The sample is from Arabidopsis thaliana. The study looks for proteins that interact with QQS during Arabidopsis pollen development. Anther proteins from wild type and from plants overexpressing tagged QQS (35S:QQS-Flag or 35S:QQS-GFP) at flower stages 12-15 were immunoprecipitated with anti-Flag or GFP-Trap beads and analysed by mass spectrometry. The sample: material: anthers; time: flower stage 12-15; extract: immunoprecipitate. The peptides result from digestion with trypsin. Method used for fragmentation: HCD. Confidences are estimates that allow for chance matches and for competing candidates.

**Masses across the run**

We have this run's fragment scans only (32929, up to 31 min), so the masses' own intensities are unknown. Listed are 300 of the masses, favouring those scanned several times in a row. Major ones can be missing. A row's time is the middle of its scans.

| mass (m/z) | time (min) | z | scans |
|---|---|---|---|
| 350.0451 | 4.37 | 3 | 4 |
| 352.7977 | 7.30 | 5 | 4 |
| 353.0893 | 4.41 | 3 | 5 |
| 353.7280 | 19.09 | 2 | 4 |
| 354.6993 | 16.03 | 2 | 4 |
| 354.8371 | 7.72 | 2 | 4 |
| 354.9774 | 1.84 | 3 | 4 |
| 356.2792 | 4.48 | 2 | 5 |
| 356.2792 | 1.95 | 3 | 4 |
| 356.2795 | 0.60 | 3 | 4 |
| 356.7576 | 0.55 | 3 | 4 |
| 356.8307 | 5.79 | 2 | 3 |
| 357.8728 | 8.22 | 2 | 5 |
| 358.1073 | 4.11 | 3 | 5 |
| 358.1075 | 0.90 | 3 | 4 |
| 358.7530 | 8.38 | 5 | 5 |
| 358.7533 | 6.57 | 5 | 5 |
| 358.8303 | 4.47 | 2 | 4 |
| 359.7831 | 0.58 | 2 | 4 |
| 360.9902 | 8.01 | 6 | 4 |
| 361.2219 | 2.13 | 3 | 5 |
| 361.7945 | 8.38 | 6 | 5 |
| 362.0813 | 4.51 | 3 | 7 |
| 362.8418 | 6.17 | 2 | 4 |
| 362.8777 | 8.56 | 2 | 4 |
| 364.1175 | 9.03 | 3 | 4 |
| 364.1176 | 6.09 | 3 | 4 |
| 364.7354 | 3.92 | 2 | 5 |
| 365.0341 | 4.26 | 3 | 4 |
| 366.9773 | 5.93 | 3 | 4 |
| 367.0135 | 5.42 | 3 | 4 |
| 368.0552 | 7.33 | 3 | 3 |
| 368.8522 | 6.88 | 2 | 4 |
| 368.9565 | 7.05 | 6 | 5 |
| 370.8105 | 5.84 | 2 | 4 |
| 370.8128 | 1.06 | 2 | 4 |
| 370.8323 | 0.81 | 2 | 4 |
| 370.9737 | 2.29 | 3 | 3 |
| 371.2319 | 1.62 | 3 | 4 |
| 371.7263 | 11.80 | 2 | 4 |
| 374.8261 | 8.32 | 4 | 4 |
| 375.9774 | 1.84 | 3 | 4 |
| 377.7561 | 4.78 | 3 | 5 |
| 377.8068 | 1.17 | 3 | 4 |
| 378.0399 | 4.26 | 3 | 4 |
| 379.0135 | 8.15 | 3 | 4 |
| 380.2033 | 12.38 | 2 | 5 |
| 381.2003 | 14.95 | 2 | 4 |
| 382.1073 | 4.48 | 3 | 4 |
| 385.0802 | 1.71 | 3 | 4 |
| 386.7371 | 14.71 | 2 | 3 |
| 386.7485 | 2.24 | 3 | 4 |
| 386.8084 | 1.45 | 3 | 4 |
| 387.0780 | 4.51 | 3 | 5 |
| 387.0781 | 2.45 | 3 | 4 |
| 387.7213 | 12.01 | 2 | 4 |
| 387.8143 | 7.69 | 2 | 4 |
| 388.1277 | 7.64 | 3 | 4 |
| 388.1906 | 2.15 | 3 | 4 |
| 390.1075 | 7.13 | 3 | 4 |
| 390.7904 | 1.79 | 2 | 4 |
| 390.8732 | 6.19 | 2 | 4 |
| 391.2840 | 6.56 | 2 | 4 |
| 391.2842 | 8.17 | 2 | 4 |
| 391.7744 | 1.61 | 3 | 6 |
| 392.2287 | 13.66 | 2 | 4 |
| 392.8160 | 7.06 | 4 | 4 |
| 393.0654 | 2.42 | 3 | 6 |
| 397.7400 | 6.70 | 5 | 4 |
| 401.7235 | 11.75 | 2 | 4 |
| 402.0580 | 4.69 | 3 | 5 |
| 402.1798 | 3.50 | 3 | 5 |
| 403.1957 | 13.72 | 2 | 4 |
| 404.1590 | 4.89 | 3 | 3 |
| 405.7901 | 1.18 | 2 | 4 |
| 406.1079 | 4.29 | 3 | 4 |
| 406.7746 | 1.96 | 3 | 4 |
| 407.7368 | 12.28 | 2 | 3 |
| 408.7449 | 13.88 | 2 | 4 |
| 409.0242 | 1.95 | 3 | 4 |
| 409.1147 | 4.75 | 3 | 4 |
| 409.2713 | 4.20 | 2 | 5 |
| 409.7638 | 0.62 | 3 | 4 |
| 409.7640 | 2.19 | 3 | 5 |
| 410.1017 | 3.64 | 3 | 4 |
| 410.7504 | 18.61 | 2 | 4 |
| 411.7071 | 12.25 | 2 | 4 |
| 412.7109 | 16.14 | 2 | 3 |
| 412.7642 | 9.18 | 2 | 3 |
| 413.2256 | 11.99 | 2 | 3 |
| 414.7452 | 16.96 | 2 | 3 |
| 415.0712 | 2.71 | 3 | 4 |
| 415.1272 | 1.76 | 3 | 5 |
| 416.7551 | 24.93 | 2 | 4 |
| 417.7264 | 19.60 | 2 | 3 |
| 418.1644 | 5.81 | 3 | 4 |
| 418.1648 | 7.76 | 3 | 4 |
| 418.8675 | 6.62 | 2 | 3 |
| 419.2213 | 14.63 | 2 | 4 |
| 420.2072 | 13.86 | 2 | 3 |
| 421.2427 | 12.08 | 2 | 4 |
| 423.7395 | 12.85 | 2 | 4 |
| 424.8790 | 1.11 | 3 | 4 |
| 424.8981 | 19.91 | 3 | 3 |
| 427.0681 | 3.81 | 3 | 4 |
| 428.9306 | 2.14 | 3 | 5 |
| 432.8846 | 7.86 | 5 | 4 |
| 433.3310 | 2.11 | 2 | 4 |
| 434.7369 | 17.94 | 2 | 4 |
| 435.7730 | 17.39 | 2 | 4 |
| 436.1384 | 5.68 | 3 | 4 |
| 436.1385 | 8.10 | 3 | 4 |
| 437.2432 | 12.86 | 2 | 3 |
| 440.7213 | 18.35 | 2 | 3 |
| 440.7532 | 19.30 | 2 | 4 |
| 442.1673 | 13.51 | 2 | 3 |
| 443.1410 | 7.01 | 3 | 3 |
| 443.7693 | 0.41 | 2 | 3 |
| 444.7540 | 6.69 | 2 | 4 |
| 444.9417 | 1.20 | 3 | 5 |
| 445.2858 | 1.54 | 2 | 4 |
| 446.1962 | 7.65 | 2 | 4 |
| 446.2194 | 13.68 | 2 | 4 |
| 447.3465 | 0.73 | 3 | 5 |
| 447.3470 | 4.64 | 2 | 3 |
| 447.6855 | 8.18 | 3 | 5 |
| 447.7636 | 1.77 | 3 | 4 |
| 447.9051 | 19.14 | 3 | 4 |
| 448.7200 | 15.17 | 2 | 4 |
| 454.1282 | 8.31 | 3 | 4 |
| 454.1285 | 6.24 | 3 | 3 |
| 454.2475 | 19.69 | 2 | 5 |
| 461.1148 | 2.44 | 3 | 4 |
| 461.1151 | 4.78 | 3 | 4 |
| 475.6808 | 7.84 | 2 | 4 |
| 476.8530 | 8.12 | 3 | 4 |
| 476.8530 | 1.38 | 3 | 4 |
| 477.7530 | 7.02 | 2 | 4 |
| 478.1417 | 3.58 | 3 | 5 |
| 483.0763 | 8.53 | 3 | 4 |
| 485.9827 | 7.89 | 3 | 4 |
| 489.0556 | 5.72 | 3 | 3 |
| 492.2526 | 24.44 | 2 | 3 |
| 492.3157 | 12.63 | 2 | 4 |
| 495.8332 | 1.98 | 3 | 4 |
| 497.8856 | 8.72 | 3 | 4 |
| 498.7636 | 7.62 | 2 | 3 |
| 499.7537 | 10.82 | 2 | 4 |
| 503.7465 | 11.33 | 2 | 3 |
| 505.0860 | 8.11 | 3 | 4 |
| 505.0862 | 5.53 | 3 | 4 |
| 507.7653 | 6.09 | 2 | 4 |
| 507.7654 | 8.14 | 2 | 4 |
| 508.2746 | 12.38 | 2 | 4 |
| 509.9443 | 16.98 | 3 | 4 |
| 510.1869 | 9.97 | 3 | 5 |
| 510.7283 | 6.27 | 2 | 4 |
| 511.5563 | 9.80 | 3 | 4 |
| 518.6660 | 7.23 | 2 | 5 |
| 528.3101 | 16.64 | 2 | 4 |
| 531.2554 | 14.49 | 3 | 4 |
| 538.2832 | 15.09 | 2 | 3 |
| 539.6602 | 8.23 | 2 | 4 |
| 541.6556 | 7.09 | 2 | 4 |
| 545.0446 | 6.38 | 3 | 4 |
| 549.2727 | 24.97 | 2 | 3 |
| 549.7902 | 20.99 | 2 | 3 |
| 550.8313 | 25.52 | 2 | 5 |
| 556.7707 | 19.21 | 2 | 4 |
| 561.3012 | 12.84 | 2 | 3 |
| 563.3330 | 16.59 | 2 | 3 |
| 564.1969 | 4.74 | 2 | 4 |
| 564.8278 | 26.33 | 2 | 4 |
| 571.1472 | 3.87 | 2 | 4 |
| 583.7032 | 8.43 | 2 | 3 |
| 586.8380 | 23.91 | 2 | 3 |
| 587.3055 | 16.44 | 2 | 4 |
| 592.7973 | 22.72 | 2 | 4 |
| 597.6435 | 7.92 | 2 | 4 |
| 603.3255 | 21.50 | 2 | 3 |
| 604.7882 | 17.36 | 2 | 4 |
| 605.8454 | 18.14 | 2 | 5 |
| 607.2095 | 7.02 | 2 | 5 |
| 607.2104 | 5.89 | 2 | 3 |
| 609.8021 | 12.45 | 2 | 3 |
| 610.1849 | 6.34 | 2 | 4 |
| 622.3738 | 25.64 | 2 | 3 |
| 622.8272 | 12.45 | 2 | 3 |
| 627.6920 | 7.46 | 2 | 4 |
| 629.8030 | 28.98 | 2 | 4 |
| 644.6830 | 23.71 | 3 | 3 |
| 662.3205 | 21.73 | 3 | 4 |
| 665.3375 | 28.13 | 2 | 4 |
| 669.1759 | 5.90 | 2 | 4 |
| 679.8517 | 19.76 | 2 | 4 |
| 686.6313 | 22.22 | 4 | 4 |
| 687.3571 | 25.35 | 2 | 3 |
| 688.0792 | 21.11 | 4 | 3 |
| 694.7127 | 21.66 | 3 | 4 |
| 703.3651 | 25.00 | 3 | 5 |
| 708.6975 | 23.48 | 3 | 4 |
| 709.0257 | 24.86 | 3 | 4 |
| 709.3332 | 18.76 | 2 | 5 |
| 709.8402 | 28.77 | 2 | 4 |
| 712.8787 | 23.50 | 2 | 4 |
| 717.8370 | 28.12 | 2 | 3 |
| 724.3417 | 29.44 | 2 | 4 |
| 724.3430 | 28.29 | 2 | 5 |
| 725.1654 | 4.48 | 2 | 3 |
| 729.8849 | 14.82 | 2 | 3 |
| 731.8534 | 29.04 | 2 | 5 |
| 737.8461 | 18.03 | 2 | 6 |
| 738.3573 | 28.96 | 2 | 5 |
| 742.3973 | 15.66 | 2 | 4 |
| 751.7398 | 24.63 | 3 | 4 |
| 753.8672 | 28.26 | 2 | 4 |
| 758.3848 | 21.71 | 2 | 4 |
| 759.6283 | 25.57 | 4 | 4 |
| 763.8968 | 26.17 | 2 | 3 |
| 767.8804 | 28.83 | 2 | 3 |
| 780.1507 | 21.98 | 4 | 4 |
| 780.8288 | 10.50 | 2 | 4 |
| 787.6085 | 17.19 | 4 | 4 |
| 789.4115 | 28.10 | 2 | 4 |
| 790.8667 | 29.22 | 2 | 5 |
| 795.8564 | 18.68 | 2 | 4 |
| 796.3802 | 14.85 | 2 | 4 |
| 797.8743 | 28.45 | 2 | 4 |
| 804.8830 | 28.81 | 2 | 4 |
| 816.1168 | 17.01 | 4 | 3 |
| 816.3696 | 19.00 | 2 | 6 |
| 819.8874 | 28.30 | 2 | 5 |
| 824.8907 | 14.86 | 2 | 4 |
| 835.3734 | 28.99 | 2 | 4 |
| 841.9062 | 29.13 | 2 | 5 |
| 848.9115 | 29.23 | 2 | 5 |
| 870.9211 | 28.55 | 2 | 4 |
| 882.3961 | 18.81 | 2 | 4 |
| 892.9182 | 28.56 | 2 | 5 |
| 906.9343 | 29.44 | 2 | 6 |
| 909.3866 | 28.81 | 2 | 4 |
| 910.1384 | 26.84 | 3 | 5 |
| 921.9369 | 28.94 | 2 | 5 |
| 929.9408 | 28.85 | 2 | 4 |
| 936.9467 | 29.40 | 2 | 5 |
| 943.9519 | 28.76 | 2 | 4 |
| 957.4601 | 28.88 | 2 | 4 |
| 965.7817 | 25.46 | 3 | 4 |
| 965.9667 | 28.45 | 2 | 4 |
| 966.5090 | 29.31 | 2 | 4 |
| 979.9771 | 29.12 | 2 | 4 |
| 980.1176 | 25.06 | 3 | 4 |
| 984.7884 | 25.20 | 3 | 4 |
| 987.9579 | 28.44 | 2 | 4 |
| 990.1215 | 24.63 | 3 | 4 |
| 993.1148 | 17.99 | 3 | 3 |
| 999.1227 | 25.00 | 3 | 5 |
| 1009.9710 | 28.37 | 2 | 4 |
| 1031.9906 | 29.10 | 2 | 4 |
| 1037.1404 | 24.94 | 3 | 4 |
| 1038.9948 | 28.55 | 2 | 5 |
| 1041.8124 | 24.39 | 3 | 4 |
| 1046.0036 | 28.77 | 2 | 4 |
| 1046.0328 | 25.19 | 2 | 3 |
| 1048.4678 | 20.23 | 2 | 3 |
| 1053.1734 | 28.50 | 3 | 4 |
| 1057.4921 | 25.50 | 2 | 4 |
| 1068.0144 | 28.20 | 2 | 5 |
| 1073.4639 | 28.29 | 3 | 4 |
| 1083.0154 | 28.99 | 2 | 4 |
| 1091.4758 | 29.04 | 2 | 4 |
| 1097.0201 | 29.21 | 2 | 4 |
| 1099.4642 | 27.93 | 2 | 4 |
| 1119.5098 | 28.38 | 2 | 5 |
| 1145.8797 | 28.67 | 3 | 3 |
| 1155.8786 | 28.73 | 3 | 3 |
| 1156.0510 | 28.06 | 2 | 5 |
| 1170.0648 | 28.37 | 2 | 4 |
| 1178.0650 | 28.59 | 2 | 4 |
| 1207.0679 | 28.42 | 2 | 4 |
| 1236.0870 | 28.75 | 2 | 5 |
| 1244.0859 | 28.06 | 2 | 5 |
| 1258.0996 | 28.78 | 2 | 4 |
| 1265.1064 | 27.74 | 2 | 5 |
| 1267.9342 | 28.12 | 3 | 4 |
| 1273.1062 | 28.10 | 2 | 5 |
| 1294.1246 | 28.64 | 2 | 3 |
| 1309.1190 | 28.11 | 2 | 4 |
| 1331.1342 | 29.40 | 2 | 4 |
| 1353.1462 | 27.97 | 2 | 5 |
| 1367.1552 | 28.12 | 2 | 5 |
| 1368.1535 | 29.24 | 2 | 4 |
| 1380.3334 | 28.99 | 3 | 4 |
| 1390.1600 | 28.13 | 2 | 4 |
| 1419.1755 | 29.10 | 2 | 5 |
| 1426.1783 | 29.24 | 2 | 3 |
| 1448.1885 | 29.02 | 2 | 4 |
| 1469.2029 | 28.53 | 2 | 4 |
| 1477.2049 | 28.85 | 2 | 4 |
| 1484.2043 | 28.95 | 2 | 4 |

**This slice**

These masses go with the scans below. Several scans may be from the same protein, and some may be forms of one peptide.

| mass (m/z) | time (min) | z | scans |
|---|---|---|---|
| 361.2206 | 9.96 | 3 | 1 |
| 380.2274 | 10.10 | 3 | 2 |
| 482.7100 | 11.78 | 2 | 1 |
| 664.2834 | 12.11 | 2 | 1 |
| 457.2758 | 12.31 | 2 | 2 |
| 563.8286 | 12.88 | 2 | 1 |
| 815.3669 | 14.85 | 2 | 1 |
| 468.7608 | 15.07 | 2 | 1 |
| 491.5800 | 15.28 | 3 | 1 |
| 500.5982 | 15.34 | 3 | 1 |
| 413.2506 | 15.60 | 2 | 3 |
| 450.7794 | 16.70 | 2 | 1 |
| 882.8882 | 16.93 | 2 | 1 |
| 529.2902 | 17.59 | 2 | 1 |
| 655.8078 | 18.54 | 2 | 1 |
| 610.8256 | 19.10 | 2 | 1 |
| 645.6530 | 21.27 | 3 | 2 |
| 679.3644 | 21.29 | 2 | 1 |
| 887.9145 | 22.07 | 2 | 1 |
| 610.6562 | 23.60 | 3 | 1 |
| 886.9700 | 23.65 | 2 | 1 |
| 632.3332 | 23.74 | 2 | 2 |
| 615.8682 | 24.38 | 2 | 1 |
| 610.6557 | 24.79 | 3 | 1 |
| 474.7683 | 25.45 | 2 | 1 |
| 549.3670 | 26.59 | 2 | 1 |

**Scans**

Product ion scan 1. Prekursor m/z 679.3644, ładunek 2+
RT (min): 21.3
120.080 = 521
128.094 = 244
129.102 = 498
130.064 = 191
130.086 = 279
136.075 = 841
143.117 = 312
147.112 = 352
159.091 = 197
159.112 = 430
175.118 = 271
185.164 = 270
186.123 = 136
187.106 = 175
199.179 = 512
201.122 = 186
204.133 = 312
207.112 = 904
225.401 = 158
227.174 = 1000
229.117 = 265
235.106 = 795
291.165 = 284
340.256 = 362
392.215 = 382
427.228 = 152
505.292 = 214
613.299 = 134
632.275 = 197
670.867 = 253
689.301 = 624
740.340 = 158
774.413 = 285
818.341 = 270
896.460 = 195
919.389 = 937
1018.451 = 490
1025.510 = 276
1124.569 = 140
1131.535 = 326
Fragment matches:
175.118: y1
199.179: a2
227.174: b2
340.256: b3
632.275: y5
689.301: y6
818.341: y7
919.389: y8
1018.451: y9
1131.535: y10
Candidate peptides:
- LLLVTEGPEGC[+71.0371]R (0.70)
Protein: Probable fructokinase-6, chloroplastic (At1g66430, Q9C524), if the peptide is right

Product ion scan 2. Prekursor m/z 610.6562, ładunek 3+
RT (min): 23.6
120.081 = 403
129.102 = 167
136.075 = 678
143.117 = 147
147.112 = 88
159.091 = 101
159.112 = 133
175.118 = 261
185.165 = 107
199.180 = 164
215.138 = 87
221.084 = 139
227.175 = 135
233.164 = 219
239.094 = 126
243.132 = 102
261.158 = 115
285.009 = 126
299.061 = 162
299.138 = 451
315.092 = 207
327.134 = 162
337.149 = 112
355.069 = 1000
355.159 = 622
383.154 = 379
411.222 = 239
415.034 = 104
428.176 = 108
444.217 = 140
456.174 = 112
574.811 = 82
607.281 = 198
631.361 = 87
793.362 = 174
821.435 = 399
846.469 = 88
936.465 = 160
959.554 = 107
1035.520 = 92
Fragment matches:
136.075: immonium Y
175.118: y1
299.138: a2
327.134: b2
411.222: y7 2+
428.176: a3
456.174: b3
574.811: y10 2+
631.361: y11 2+
821.435: y7
936.465: y8
1035.520: y9
Candidate peptides:
- YYEIILVDPAH[+57.0215]NAVR (0.70)
Protein: Large ribosomal subunit protein eL15z (RPL15A, O23515) (or a close relative), if the peptide is right

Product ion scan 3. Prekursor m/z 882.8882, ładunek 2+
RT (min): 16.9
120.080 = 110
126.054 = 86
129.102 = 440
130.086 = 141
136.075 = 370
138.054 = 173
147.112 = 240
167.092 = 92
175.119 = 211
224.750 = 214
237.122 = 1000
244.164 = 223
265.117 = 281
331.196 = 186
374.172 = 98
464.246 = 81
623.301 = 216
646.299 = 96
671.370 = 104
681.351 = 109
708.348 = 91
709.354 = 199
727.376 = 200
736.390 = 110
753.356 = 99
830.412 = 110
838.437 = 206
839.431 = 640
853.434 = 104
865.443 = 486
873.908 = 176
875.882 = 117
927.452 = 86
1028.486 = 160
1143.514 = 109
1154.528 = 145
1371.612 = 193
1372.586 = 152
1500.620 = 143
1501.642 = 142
Fragment matches:
129.102: y1-H2O
130.086: y1-NH3
136.075: immonium Y
147.112: y1
237.122: a2
244.164: y2
265.117: b2
331.196: y3
623.301: y5
736.390: y6
1028.486: y8
1143.514: y9
1371.612: y12
Candidate peptides:
- TYEGGNDYEIYESPK (0.90)
Protein: Phosphomannomutase (PMM, O80840)

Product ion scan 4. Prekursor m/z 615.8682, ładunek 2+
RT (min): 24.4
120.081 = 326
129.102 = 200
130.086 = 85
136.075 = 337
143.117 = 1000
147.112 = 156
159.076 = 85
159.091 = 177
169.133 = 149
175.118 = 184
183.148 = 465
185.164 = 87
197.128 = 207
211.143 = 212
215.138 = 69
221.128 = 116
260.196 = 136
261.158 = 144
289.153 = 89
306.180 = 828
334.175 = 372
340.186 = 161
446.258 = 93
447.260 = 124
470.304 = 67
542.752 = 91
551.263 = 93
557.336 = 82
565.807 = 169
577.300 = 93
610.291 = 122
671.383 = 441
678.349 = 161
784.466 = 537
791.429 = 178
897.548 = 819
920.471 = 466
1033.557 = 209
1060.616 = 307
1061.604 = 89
Fragment matches:
136.075: immonium Y
143.117: a1
169.133: int PV-CO
175.118: y1
197.128: int PV
306.180: a2
334.175: b2
447.260: b3
470.304: y4
557.336: y5
671.383: y6
784.466: y7
897.548: y8
1060.616: y9
Candidate peptides:
- [+57.0215]-LYLINSPVVR (0.80)
Protein: Isoleucine--tRNA ligase, cytoplasmic (At4g10320, F4JLM5), if the peptide is right

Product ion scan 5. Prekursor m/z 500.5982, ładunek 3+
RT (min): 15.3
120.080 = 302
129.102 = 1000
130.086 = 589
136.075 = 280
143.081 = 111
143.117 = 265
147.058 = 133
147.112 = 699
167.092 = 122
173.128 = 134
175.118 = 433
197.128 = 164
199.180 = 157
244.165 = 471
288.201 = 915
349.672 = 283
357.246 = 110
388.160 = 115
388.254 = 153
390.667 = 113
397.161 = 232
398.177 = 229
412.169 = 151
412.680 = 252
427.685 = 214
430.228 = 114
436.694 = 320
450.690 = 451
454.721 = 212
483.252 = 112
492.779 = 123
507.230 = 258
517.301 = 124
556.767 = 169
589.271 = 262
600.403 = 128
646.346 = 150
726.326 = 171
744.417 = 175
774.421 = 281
Fragment matches:
129.102: y1-H2O
130.086: y1-NH3
136.075: immonium Y
147.112: y1
244.165: y5 2+
388.254: y4
450.690: b7 2+
507.230: b8 2+
556.767: b9 2+
589.271: b5
600.403: y6
726.326: b6
Candidate peptides:
- DRPYGHC[+71.0371]LVAGLK (0.90)
Protein: Large ribosomal subunit protein eL27x (RPL27C, P51419)

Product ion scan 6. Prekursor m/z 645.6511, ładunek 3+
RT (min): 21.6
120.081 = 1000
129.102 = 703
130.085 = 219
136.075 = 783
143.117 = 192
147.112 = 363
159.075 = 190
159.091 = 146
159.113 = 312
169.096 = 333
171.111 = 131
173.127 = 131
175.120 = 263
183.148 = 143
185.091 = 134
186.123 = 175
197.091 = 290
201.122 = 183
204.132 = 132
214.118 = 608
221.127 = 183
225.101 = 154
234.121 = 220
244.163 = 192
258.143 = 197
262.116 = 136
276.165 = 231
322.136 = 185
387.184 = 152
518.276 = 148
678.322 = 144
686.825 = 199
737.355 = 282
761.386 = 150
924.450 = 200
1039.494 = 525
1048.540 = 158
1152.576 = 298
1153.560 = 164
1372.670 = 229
Fragment matches:
120.081: immonium F
129.102: y1-H2O
130.085: y1-NH3
136.075: immonium Y
147.112: y1
159.075: int TG
186.123: a2
197.091: b2-NH3
214.118: b2
234.121: int NF-CO
258.143: y2-H2O
262.116: int NF
322.136: int TGY
387.184: y3-H2O
518.276: y4
678.322: y11-NH3 2+
686.825: y11 2+
737.355: y12 2+
924.450: y7
1039.494: y8
1152.576: y9
1372.670: y11
Candidate peptides:
- VNFTTGYIDYDKLEEK (0.99)
Protein: Serine hydroxymethyltransferase 4 (SHM4, O23254)

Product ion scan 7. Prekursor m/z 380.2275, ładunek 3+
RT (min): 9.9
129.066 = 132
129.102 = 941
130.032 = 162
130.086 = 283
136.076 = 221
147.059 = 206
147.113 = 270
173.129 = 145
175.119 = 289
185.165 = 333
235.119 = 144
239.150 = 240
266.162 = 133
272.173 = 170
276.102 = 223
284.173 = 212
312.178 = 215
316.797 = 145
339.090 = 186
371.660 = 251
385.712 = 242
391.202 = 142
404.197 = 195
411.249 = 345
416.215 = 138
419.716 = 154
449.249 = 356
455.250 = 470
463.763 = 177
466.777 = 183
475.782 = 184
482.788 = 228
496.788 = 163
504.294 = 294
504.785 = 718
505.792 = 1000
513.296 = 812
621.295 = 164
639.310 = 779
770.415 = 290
Fragment matches:
129.102: y1-H2O
130.086: y1-NH3
147.113: y1
185.165: a2
385.712: y6 2+
416.215: y3
455.250: y7-NH3 2+
463.763: y7 2+
496.788: b8 2+
504.294: y8-H2O 2+
504.785: y8-NH3 2+
513.296: y8 2+
770.415: y6
Candidate peptides:
- LVRPTRPD[+57.0215]K (0.75)
Protein: Large ribosomal subunit protein eL15z (RPL15A, O23515) (or a close relative), if the peptide is right

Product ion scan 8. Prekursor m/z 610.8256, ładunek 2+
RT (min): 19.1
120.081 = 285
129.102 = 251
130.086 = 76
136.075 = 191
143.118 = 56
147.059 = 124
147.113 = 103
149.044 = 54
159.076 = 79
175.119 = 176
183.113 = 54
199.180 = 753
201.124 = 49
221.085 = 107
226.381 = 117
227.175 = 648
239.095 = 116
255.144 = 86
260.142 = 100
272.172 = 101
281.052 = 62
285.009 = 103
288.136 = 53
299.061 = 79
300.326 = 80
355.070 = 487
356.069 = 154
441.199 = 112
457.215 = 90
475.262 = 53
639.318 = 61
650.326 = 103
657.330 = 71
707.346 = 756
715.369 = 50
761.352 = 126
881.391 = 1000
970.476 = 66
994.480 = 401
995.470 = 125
Fragment matches:
136.075: immonium Y
159.076: int SA
175.119: y1
199.180: a2
227.175: b2
255.144: y2-NH3
260.142: int IC[+71.0371]-CO
272.172: y2
288.136: int IC[+71.0371]
441.199: y8 2+
650.326: y6
707.346: y7
881.391: y8
994.480: y9
Candidate peptides:
- LLIC[+71.0371]GGSAYPR (0.90)
Protein: Serine hydroxymethyltransferase 4 (SHM4, O23254)

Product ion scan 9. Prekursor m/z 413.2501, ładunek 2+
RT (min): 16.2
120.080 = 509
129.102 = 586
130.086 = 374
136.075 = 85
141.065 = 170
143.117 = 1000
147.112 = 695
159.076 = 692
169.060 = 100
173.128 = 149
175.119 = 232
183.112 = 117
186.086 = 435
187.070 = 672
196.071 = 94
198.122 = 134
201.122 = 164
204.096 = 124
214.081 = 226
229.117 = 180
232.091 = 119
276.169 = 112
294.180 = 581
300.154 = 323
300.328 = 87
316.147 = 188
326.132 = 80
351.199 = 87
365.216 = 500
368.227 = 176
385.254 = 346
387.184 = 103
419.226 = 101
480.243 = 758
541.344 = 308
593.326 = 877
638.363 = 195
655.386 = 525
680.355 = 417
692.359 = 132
Fragment matches:
143.117: a1
175.119: y1
368.227: y3-NH3
385.254: y3
541.344: y5
638.363: y6-NH3
655.386: y6
Candidate peptides:
- [+57.0215]-INGVPLR (0.90)
Protein: Large ribosomal subunit protein eL6y (RPL6B, Q9C9C6) (or a close relative)

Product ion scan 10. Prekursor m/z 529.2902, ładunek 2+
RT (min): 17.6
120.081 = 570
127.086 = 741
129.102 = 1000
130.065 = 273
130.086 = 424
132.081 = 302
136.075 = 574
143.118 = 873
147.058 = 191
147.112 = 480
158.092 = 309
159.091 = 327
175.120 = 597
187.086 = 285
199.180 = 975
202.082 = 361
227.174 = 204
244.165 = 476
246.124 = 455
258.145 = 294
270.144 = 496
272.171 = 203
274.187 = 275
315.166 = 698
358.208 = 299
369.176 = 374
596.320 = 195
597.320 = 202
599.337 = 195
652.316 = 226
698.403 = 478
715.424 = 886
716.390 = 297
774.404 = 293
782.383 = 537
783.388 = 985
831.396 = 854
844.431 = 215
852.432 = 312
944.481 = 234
Fragment matches:
129.102: y1-H2O
130.086: y1-NH3
147.112: y1
199.180: a2
227.174: b2
244.165: y2
358.208: y3
831.396: y7
944.481: y8
Candidate peptides:
- LLDAC[+71.0371]INPK (0.70)
Protein: Coproporphyrinogen-III oxidase 1, chloroplastic (CPX1, Q9LR75), if the peptide is right

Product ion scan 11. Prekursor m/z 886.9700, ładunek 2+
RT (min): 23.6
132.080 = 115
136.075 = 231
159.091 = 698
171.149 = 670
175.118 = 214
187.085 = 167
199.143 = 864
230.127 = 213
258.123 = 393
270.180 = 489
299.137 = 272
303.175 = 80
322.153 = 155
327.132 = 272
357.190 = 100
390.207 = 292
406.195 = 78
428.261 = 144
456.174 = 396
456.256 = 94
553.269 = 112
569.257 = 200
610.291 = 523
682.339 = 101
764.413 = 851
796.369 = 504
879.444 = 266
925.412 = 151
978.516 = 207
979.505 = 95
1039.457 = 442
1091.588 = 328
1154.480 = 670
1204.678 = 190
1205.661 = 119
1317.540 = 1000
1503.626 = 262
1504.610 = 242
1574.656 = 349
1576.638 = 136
Fragment matches:
136.075: immonium Y
175.118: y1
299.137: a2
327.132: b2
406.195: int YEI
456.174: b3
569.257: b4
682.339: b5
764.413: y7
879.444: y8
978.516: y9
1091.588: y10
1204.678: y11
Candidate peptides:
- YYEIILVDPAHNAVR (0.99)
Protein: Large ribosomal subunit protein eL15z (RPL15A, O23515) (or a close relative)
Another precursor seems to contribute: VVAWYDNEWGYSQR, 2+, precursor 886.90. Ions: b2 199.143, b3 270.180, y2 303.175, y3 390.207, b4 456.256, y4 553.269, y5 610.291, y6 796.369, y7 925.412, y8 1039.457, y9 1154.480, y10 1317.540, y11 1503.626, y12 1574.656

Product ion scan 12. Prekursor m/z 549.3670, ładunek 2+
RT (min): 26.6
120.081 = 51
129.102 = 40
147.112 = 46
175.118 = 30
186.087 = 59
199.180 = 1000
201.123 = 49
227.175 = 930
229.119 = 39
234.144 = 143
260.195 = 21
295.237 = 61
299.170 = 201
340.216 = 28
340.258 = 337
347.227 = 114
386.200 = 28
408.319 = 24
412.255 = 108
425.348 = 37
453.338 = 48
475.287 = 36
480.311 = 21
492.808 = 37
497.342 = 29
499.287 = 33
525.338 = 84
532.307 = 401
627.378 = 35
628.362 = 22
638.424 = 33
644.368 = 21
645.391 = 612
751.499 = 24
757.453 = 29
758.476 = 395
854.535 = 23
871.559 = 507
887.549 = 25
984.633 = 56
Fragment matches:
129.102: y1-H2O
147.112: y1
186.087: int GQ
199.180: a2
201.123: int LS
227.175: b2
234.144: y2
299.170: int LGQ
340.258: b3
347.227: y3
386.200: int GQLS
412.255: int ILGQ
425.348: a4
453.338: b4
475.287: y4
532.307: y5
627.378: y6-H2O
628.362: y6-NH3
645.391: y6
751.499: b7
758.476: y7
854.535: y8-NH3
871.559: y8
984.633: y9
Candidate peptides:
- LLLILGQLSK (0.99)
Protein: Anther-specific proline-rich protein APG (APG, P40602)

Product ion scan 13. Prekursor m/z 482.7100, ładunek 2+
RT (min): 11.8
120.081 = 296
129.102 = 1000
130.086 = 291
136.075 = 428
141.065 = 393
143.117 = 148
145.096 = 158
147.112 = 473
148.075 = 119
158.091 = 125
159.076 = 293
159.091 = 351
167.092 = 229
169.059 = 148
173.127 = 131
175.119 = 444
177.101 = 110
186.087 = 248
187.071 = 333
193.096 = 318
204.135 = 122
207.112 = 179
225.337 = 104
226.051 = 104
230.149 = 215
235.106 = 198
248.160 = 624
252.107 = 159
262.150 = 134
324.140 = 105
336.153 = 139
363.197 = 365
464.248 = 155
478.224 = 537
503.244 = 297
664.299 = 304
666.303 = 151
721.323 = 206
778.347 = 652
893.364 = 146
Fragment matches:
158.091: y1-NH3
159.076: a2
159.091: immonium W
169.059: b2-H2O
175.119: y1
187.071: b2
262.150: y2
324.140: y5-NH3 2+
363.197: y3
478.224: y4
664.299: y5
721.323: y6
778.347: y7
893.364: y8
Candidate peptides:
- ADGGWDTSR (0.99)
Protein: Protein transport protein SEC13 homolog B (SEC13B, O64740)

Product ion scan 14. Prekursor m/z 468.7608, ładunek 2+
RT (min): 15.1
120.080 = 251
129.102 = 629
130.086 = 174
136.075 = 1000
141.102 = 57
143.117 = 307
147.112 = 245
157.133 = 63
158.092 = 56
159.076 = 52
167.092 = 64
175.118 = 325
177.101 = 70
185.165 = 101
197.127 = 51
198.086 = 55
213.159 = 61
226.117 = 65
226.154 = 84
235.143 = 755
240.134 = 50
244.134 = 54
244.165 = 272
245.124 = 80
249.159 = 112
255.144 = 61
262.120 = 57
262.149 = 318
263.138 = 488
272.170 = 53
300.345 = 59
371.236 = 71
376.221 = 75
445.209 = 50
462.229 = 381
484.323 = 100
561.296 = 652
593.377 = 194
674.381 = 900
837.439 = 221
Fragment matches:
136.075: immonium Y
158.092: y1-NH3
175.118: y1
185.165: int IV-CO
213.159: int IV
235.143: a2
245.124: b2-H2O
262.149: y2
263.138: b2
376.221: b3
462.229: y4
561.296: y5
674.381: y6
837.439: y7
Candidate peptides:
- VYIVAESR (0.99)
Protein: Isoleucine--tRNA ligase, cytoplasmic (At4g10320, F4JLM5)

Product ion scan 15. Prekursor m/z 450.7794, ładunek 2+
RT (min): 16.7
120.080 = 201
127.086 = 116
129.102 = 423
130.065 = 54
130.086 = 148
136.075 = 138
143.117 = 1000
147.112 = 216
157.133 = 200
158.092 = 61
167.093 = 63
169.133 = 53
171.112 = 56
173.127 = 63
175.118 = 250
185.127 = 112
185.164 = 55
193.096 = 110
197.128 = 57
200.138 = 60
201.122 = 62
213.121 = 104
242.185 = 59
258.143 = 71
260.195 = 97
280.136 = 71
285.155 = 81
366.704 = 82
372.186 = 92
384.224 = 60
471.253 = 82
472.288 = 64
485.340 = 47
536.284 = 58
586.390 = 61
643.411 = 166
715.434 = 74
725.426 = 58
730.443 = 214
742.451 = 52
Fragment matches:
129.102: y1-H2O
130.086: y1-NH3
143.117: a1
147.112: y1
171.112: b1
242.185: y2-H2O
258.143: b2
260.195: y2
285.155: int GGVA
372.186: b4
471.253: b5
586.390: y6
643.411: y7
730.443: y8
Candidate peptides:
- [+57.0215]-LSGGVAVLK (0.90)
Protein: Chaperonin 60 subunit alpha 1, chloroplastic (CPN60A1, P21238) (or a close relative)

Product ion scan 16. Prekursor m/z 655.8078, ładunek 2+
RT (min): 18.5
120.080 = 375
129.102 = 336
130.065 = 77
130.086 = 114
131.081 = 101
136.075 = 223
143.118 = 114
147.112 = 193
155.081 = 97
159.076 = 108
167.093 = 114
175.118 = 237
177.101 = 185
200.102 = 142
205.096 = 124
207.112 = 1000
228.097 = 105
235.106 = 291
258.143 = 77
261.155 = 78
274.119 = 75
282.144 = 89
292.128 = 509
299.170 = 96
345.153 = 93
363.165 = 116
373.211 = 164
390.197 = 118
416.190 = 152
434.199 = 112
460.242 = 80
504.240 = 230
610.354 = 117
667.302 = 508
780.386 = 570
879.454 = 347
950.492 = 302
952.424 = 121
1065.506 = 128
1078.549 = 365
Fragment matches:
120.080: immonium F
129.102: y1-H2O
130.086: y1-NH3
131.081: a1
147.112: y1
159.076: b1
228.097: b2-H2O
258.143: y2-H2O
373.211: y3
460.242: b4
952.424: y8
1065.506: y9
Candidate peptides:
- [+57.0215]-TSLTEDFSPEK (0.85)
Protein: Protein PLASTID TRANSCRIPTIONALLY ACTIVE 16, chloroplastic (PTAC16, Q9STF2)

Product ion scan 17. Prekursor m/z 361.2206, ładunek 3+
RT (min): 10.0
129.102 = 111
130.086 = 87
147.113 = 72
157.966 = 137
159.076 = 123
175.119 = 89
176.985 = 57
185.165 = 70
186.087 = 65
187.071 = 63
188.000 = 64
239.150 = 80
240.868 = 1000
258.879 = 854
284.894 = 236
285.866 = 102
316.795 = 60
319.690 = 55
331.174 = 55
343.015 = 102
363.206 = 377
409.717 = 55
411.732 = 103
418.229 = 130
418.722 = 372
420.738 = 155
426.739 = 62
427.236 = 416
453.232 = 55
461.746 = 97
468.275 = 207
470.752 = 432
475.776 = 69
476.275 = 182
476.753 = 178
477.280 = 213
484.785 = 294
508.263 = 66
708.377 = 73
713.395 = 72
Fragment matches:
129.102: y1-H2O
130.086: y1-NH3
147.113: y1
185.165: a2
426.739: y7-NH3 2+
468.275: b8 2+
475.776: y8-H2O 2+
476.275: y8-NH3 2+
484.785: y8 2+
713.395: y6
Candidate peptides:
- LVRPTRPDK (0.90)
Protein: Large ribosomal subunit protein eL15z (RPL15A, O23515) (or a close relative)

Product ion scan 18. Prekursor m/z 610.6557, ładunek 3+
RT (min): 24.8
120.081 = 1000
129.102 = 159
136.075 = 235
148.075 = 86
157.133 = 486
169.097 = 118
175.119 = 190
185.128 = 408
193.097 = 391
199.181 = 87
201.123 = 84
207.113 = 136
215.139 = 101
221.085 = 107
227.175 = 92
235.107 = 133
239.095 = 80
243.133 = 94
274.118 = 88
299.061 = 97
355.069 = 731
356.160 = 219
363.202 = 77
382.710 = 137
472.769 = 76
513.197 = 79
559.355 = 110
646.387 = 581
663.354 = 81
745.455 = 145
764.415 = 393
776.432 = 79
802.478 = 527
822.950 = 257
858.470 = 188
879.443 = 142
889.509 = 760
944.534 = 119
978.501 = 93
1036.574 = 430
Fragment matches:
136.075: immonium Y
175.119: y1
193.097: a1
356.160: a2
382.710: y7 2+
513.197: b3
764.415: y7
879.443: y8
978.501: y9
Candidate peptides:
- [+57.0215]-YYEIILVDPAHNAVR (0.30)
- YYE[+57.0215]IILVDPAHNAVR (0.10)
These differ only in where the modification sits.
Protein: Large ribosomal subunit protein eL15z (RPL15A, O23515) (or a close relative), if the peptide is right

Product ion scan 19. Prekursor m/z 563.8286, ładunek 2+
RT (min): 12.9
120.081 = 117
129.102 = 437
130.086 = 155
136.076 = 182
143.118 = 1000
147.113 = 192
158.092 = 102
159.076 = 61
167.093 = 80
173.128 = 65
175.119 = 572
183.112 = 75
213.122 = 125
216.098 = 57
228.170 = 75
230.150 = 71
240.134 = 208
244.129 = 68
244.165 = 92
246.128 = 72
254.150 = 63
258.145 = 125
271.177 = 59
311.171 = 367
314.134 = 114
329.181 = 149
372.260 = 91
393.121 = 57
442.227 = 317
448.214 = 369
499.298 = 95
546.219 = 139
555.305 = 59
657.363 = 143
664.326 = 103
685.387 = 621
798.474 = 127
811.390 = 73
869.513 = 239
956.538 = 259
Fragment matches:
129.102: y1-H2O
130.086: y1-NH3
143.118: a1
147.113: y1
159.076: int SA
230.150: a2
240.134: b2-H2O
244.129: int DK
244.165: y2
258.145: b2
311.171: b3-H2O
314.134: int PTD
329.181: b3
372.260: y3
442.227: int PTDK
685.387: y6
798.474: y7
869.513: y8
956.538: y9
Candidate peptides:
- [+57.0215]-LSALPTDKPK (0.85)
Protein: Isoleucine--tRNA ligase, cytoplasmic (At4g10320, F4JLM5)

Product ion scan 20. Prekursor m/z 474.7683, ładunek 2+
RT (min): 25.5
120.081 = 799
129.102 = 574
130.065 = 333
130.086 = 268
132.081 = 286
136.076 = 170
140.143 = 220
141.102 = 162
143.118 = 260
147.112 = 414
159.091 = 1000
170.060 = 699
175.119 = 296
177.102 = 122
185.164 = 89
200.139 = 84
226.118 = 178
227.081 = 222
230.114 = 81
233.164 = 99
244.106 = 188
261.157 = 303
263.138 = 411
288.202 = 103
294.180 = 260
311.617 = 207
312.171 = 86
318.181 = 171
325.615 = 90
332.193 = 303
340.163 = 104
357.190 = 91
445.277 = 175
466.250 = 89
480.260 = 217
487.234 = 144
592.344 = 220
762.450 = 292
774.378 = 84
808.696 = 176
Fragment matches:
120.081: immonium F
129.102: y1-H2O
130.086: y1-NH3
147.112: y1
159.091: immonium W
244.106: b2
261.157: y2
318.181: int GLF
332.193: y3
357.190: b3
445.277: y4
466.250: precursor-NH3 2+
592.344: y5
762.450: y7
Candidate peptides:
- WGLFIANK (0.99)
Protein: Phosphoethanolamine N-methyltransferase 1 (NMT1, Q9FR44)

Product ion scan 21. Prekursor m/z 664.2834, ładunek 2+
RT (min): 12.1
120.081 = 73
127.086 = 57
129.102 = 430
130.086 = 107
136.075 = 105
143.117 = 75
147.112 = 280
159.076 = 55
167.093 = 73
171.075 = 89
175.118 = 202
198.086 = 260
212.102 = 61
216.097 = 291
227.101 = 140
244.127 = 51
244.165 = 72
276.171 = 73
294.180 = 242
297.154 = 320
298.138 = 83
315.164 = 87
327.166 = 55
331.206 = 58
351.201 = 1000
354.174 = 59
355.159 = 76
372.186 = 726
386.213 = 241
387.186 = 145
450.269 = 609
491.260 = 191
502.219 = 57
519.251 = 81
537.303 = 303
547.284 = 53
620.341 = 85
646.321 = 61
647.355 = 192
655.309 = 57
Fragment matches: none made
Candidate peptides: no peptide assigned

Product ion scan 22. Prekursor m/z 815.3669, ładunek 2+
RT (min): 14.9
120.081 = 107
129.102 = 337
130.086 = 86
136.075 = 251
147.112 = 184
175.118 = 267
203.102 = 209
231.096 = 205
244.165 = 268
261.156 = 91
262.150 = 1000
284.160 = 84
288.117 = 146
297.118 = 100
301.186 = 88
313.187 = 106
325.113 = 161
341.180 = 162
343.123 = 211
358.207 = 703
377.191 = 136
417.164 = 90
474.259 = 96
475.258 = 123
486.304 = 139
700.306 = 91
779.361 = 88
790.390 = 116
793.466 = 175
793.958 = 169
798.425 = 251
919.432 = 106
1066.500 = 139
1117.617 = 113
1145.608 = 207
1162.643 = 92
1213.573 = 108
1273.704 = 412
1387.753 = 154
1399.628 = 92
Fragment matches:
120.081: immonium F
129.102: y1-H2O
130.086: y1-NH3
147.112: y1
203.102: a2
231.096: b2
288.117: b3
417.164: b4
790.390: y6
919.432: y7
1066.500: y8
1213.573: y9
1399.628: y11
Candidate peptides:
- TEGEFFEAEKEE[+57.0215]K (0.30)
- TEGEFFEAEKE[+57.0215]EK (0.25)
- TEGEFFEAE[+57.0215]KEEK (0.20)
These differ only in where the modification sits.
Protein: Large ribosomal subunit protein eL6y (RPL6B, Q9C9C6) (or a close relative), if the peptide is right

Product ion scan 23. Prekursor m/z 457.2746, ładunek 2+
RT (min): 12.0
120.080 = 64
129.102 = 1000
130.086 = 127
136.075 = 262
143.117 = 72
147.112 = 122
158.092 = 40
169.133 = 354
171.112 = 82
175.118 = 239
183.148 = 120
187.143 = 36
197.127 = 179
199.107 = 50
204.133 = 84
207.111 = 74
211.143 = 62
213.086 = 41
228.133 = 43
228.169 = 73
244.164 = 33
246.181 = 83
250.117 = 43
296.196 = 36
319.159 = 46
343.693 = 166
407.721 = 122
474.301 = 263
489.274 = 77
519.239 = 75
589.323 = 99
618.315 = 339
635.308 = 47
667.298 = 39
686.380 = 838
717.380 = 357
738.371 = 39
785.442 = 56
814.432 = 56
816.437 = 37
Fragment matches:
158.092: y1-NH3
175.118: y1
211.143: b2-NH3
228.169: b2
343.693: y6 2+
474.301: y4
589.323: y5
686.380: y6
785.442: y7
Candidate peptides:
- KVPDSVIR (0.99)
Protein: DNA repair RAD52-like protein 1, mitochondrial (RAD52-1, Q9FVV7)
Another precursor seems to contribute: TPVENSLR, 2+, precursor 458.25. Ions: b2 199.107, y4 489.274, y5 618.315, y6 717.380, y7 814.432

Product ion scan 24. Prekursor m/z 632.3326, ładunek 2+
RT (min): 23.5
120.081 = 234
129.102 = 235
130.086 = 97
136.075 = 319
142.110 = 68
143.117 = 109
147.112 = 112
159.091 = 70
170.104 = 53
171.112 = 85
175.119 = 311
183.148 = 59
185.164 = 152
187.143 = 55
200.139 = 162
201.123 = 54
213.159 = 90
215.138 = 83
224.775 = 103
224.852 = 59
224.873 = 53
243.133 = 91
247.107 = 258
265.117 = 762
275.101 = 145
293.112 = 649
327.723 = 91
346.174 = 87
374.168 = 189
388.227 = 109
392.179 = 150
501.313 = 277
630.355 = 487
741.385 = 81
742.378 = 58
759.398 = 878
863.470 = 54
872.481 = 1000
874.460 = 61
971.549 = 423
Fragment matches:
136.075: immonium Y
175.119: y1
185.164: int VL-CO
213.159: int VL
215.138: int LE-CO
243.133: int LE
265.117: a2
275.101: b2-H2O
293.112: b2
374.168: b3-H2O
388.227: y3
392.179: b3
501.313: y4
630.355: y5
741.385: y6-H2O
759.398: y6
872.481: y7
971.549: y8
Candidate peptides:
- EYVLEELNVR (0.99)
Protein: Isoleucine--tRNA ligase, cytoplasmic (At4g10320, F4JLM5)

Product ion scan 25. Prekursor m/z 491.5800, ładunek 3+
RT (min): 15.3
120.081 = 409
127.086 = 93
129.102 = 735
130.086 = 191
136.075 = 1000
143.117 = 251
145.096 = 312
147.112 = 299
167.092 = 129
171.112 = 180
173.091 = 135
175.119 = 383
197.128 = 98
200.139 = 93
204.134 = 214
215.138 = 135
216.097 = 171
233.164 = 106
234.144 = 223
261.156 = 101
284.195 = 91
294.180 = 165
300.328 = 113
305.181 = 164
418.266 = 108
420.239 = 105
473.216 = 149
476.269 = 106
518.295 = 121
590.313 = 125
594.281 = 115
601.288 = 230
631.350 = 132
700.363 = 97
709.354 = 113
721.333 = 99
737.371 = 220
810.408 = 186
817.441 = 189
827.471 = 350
Fragment matches:
120.081: immonium F
129.102: y1-H2O
130.086: y1-NH3
136.075: immonium Y
145.096: a2
147.112: y1
173.091: b2
204.134: y2
261.156: y3
594.281: y10 2+
Candidate peptides:
- TALYDFH[+57.0215]VAHGGK (0.15)
- TALYDFHVAH[+57.0215]GGK (0.15)
- TALYD[+57.0215]FHVAHGGK (0.05)
These differ only in where the modification sits.
Protein: Aminomethyltransferase, mitochondrial (GDCST, O65396), if the peptide is right

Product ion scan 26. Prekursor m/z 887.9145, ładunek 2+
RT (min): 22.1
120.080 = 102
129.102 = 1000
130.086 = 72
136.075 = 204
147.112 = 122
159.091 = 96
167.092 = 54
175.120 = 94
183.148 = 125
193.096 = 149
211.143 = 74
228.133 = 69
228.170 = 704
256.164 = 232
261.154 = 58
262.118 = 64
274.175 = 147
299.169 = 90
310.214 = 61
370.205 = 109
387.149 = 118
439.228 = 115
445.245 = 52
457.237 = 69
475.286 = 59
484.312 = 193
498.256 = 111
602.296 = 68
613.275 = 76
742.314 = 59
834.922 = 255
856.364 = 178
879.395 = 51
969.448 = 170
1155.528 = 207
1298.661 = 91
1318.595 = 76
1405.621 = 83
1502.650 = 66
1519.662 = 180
Fragment matches:
129.102: a1
130.086: y1-NH3
136.075: immonium Y
147.112: y1
159.091: immonium W
228.133: int LN
228.170: a2
256.164: b2
370.205: b3
439.228: b4-H2O
457.237: b4
498.256: y4
602.296: b5-H2O
613.275: y5
856.364: y7
879.395: precursor-NH3 2+
969.448: y8
1155.528: y9
1318.595: y10
1405.621: y11
1502.650: y12-NH3
1519.662: y12
Candidate peptides:
- [+57.0215]-VVNSYWLNEDSTYK (0.65)
Protein: Large ribosomal subunit protein eL15z (RPL15A, O23515) (or a close relative), if the peptide is right

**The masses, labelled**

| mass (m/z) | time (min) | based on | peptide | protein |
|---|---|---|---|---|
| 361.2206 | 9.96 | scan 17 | LVRPTRPDK | RPL15A (or a close relative) |
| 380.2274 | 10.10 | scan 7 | LVRPTRPD[+57.0215]K (uncertain) | RPL15A (or a close relative), if the peptide is right |
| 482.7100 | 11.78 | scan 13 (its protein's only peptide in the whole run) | ADGGWDTSR | SEC13B (rests on one peptide) |
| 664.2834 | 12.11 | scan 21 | unknown | - |
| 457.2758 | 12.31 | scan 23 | KVPDSVIR | RAD52-1 |
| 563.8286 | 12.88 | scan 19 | [+57.0215]-LSALPTDKPK | At4g10320 |
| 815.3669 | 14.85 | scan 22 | TEGEFFEAEKEE[+57.0215]K (only a guess) | RPL6B (or a close relative), if the peptide is right |
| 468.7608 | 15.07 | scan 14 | VYIVAESR | At4g10320 |
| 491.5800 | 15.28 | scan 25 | TALYDFH[+57.0215]VAHGGK (only a guess) | GDCST, if the peptide is right |
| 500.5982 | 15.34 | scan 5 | DRPYGHC[+71.0371]LVAGLK | RPL27C |
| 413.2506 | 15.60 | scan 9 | [+57.0215]-INGVPLR | RPL6B (or a close relative) |
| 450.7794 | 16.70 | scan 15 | [+57.0215]-LSGGVAVLK | CPN60A1 (or a close relative) |
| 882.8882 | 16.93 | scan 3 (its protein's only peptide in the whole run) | TYEGGNDYEIYESPK | PMM (rests on one peptide) |
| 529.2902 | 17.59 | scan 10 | LLDAC[+71.0371]INPK (uncertain) | CPX1, if the peptide is right |
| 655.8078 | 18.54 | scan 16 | [+57.0215]-TSLTEDFSPEK | PTAC16 |
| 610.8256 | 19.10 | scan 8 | LLIC[+71.0371]GGSAYPR | SHM4 |
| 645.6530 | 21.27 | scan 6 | VNFTTGYIDYDKLEEK | SHM4 |
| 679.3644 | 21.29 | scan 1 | LLLVTEGPEGC[+71.0371]R (uncertain) | At1g66430, if the peptide is right |
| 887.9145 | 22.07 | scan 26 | [+57.0215]-VVNSYWLNEDSTYK (uncertain) | RPL15A (or a close relative), if the peptide is right |
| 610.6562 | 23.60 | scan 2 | YYEIILVDPAH[+57.0215]NAVR (uncertain) | RPL15A (or a close relative), if the peptide is right |
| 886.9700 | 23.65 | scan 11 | YYEIILVDPAHNAVR | RPL15A (or a close relative) |
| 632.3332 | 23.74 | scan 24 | EYVLEELNVR | At4g10320 |
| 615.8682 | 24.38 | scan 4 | [+57.0215]-LYLINSPVVR (uncertain) | At4g10320, if the peptide is right |
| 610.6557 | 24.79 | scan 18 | [+57.0215]-YYEIILVDPAHNAVR (only a guess) | RPL15A (or a close relative), if the peptide is right |
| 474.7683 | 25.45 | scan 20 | WGLFIANK | NMT1 |
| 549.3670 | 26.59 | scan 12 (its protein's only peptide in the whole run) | LLLILGQLSK | APG (rests on one peptide) |

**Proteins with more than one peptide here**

- Scans 6 and 8: 2 peptides of Serine hydroxymethyltransferase 4 (SHM4, O23254). These scans cover residues 161-176 and 184-194 of its 471 residues.
- Scans 11 and 17: 2 peptides of Large ribosomal subunit protein eL15z (RPL15A, O23515). These scans cover residues 39-47 and 129-143 of its 204 residues. Each could also come from a close relative. Scans 2, 7, 18 and 26 may belong here too.
- Scans 14, 19 and 24: 3 peptides of Isoleucine--tRNA ligase, cytoplasmic (At4g10320, F4JLM5). These scans cover residues 257-274 and 894-903 of its 1190 residues. Scan 4 may belong here too.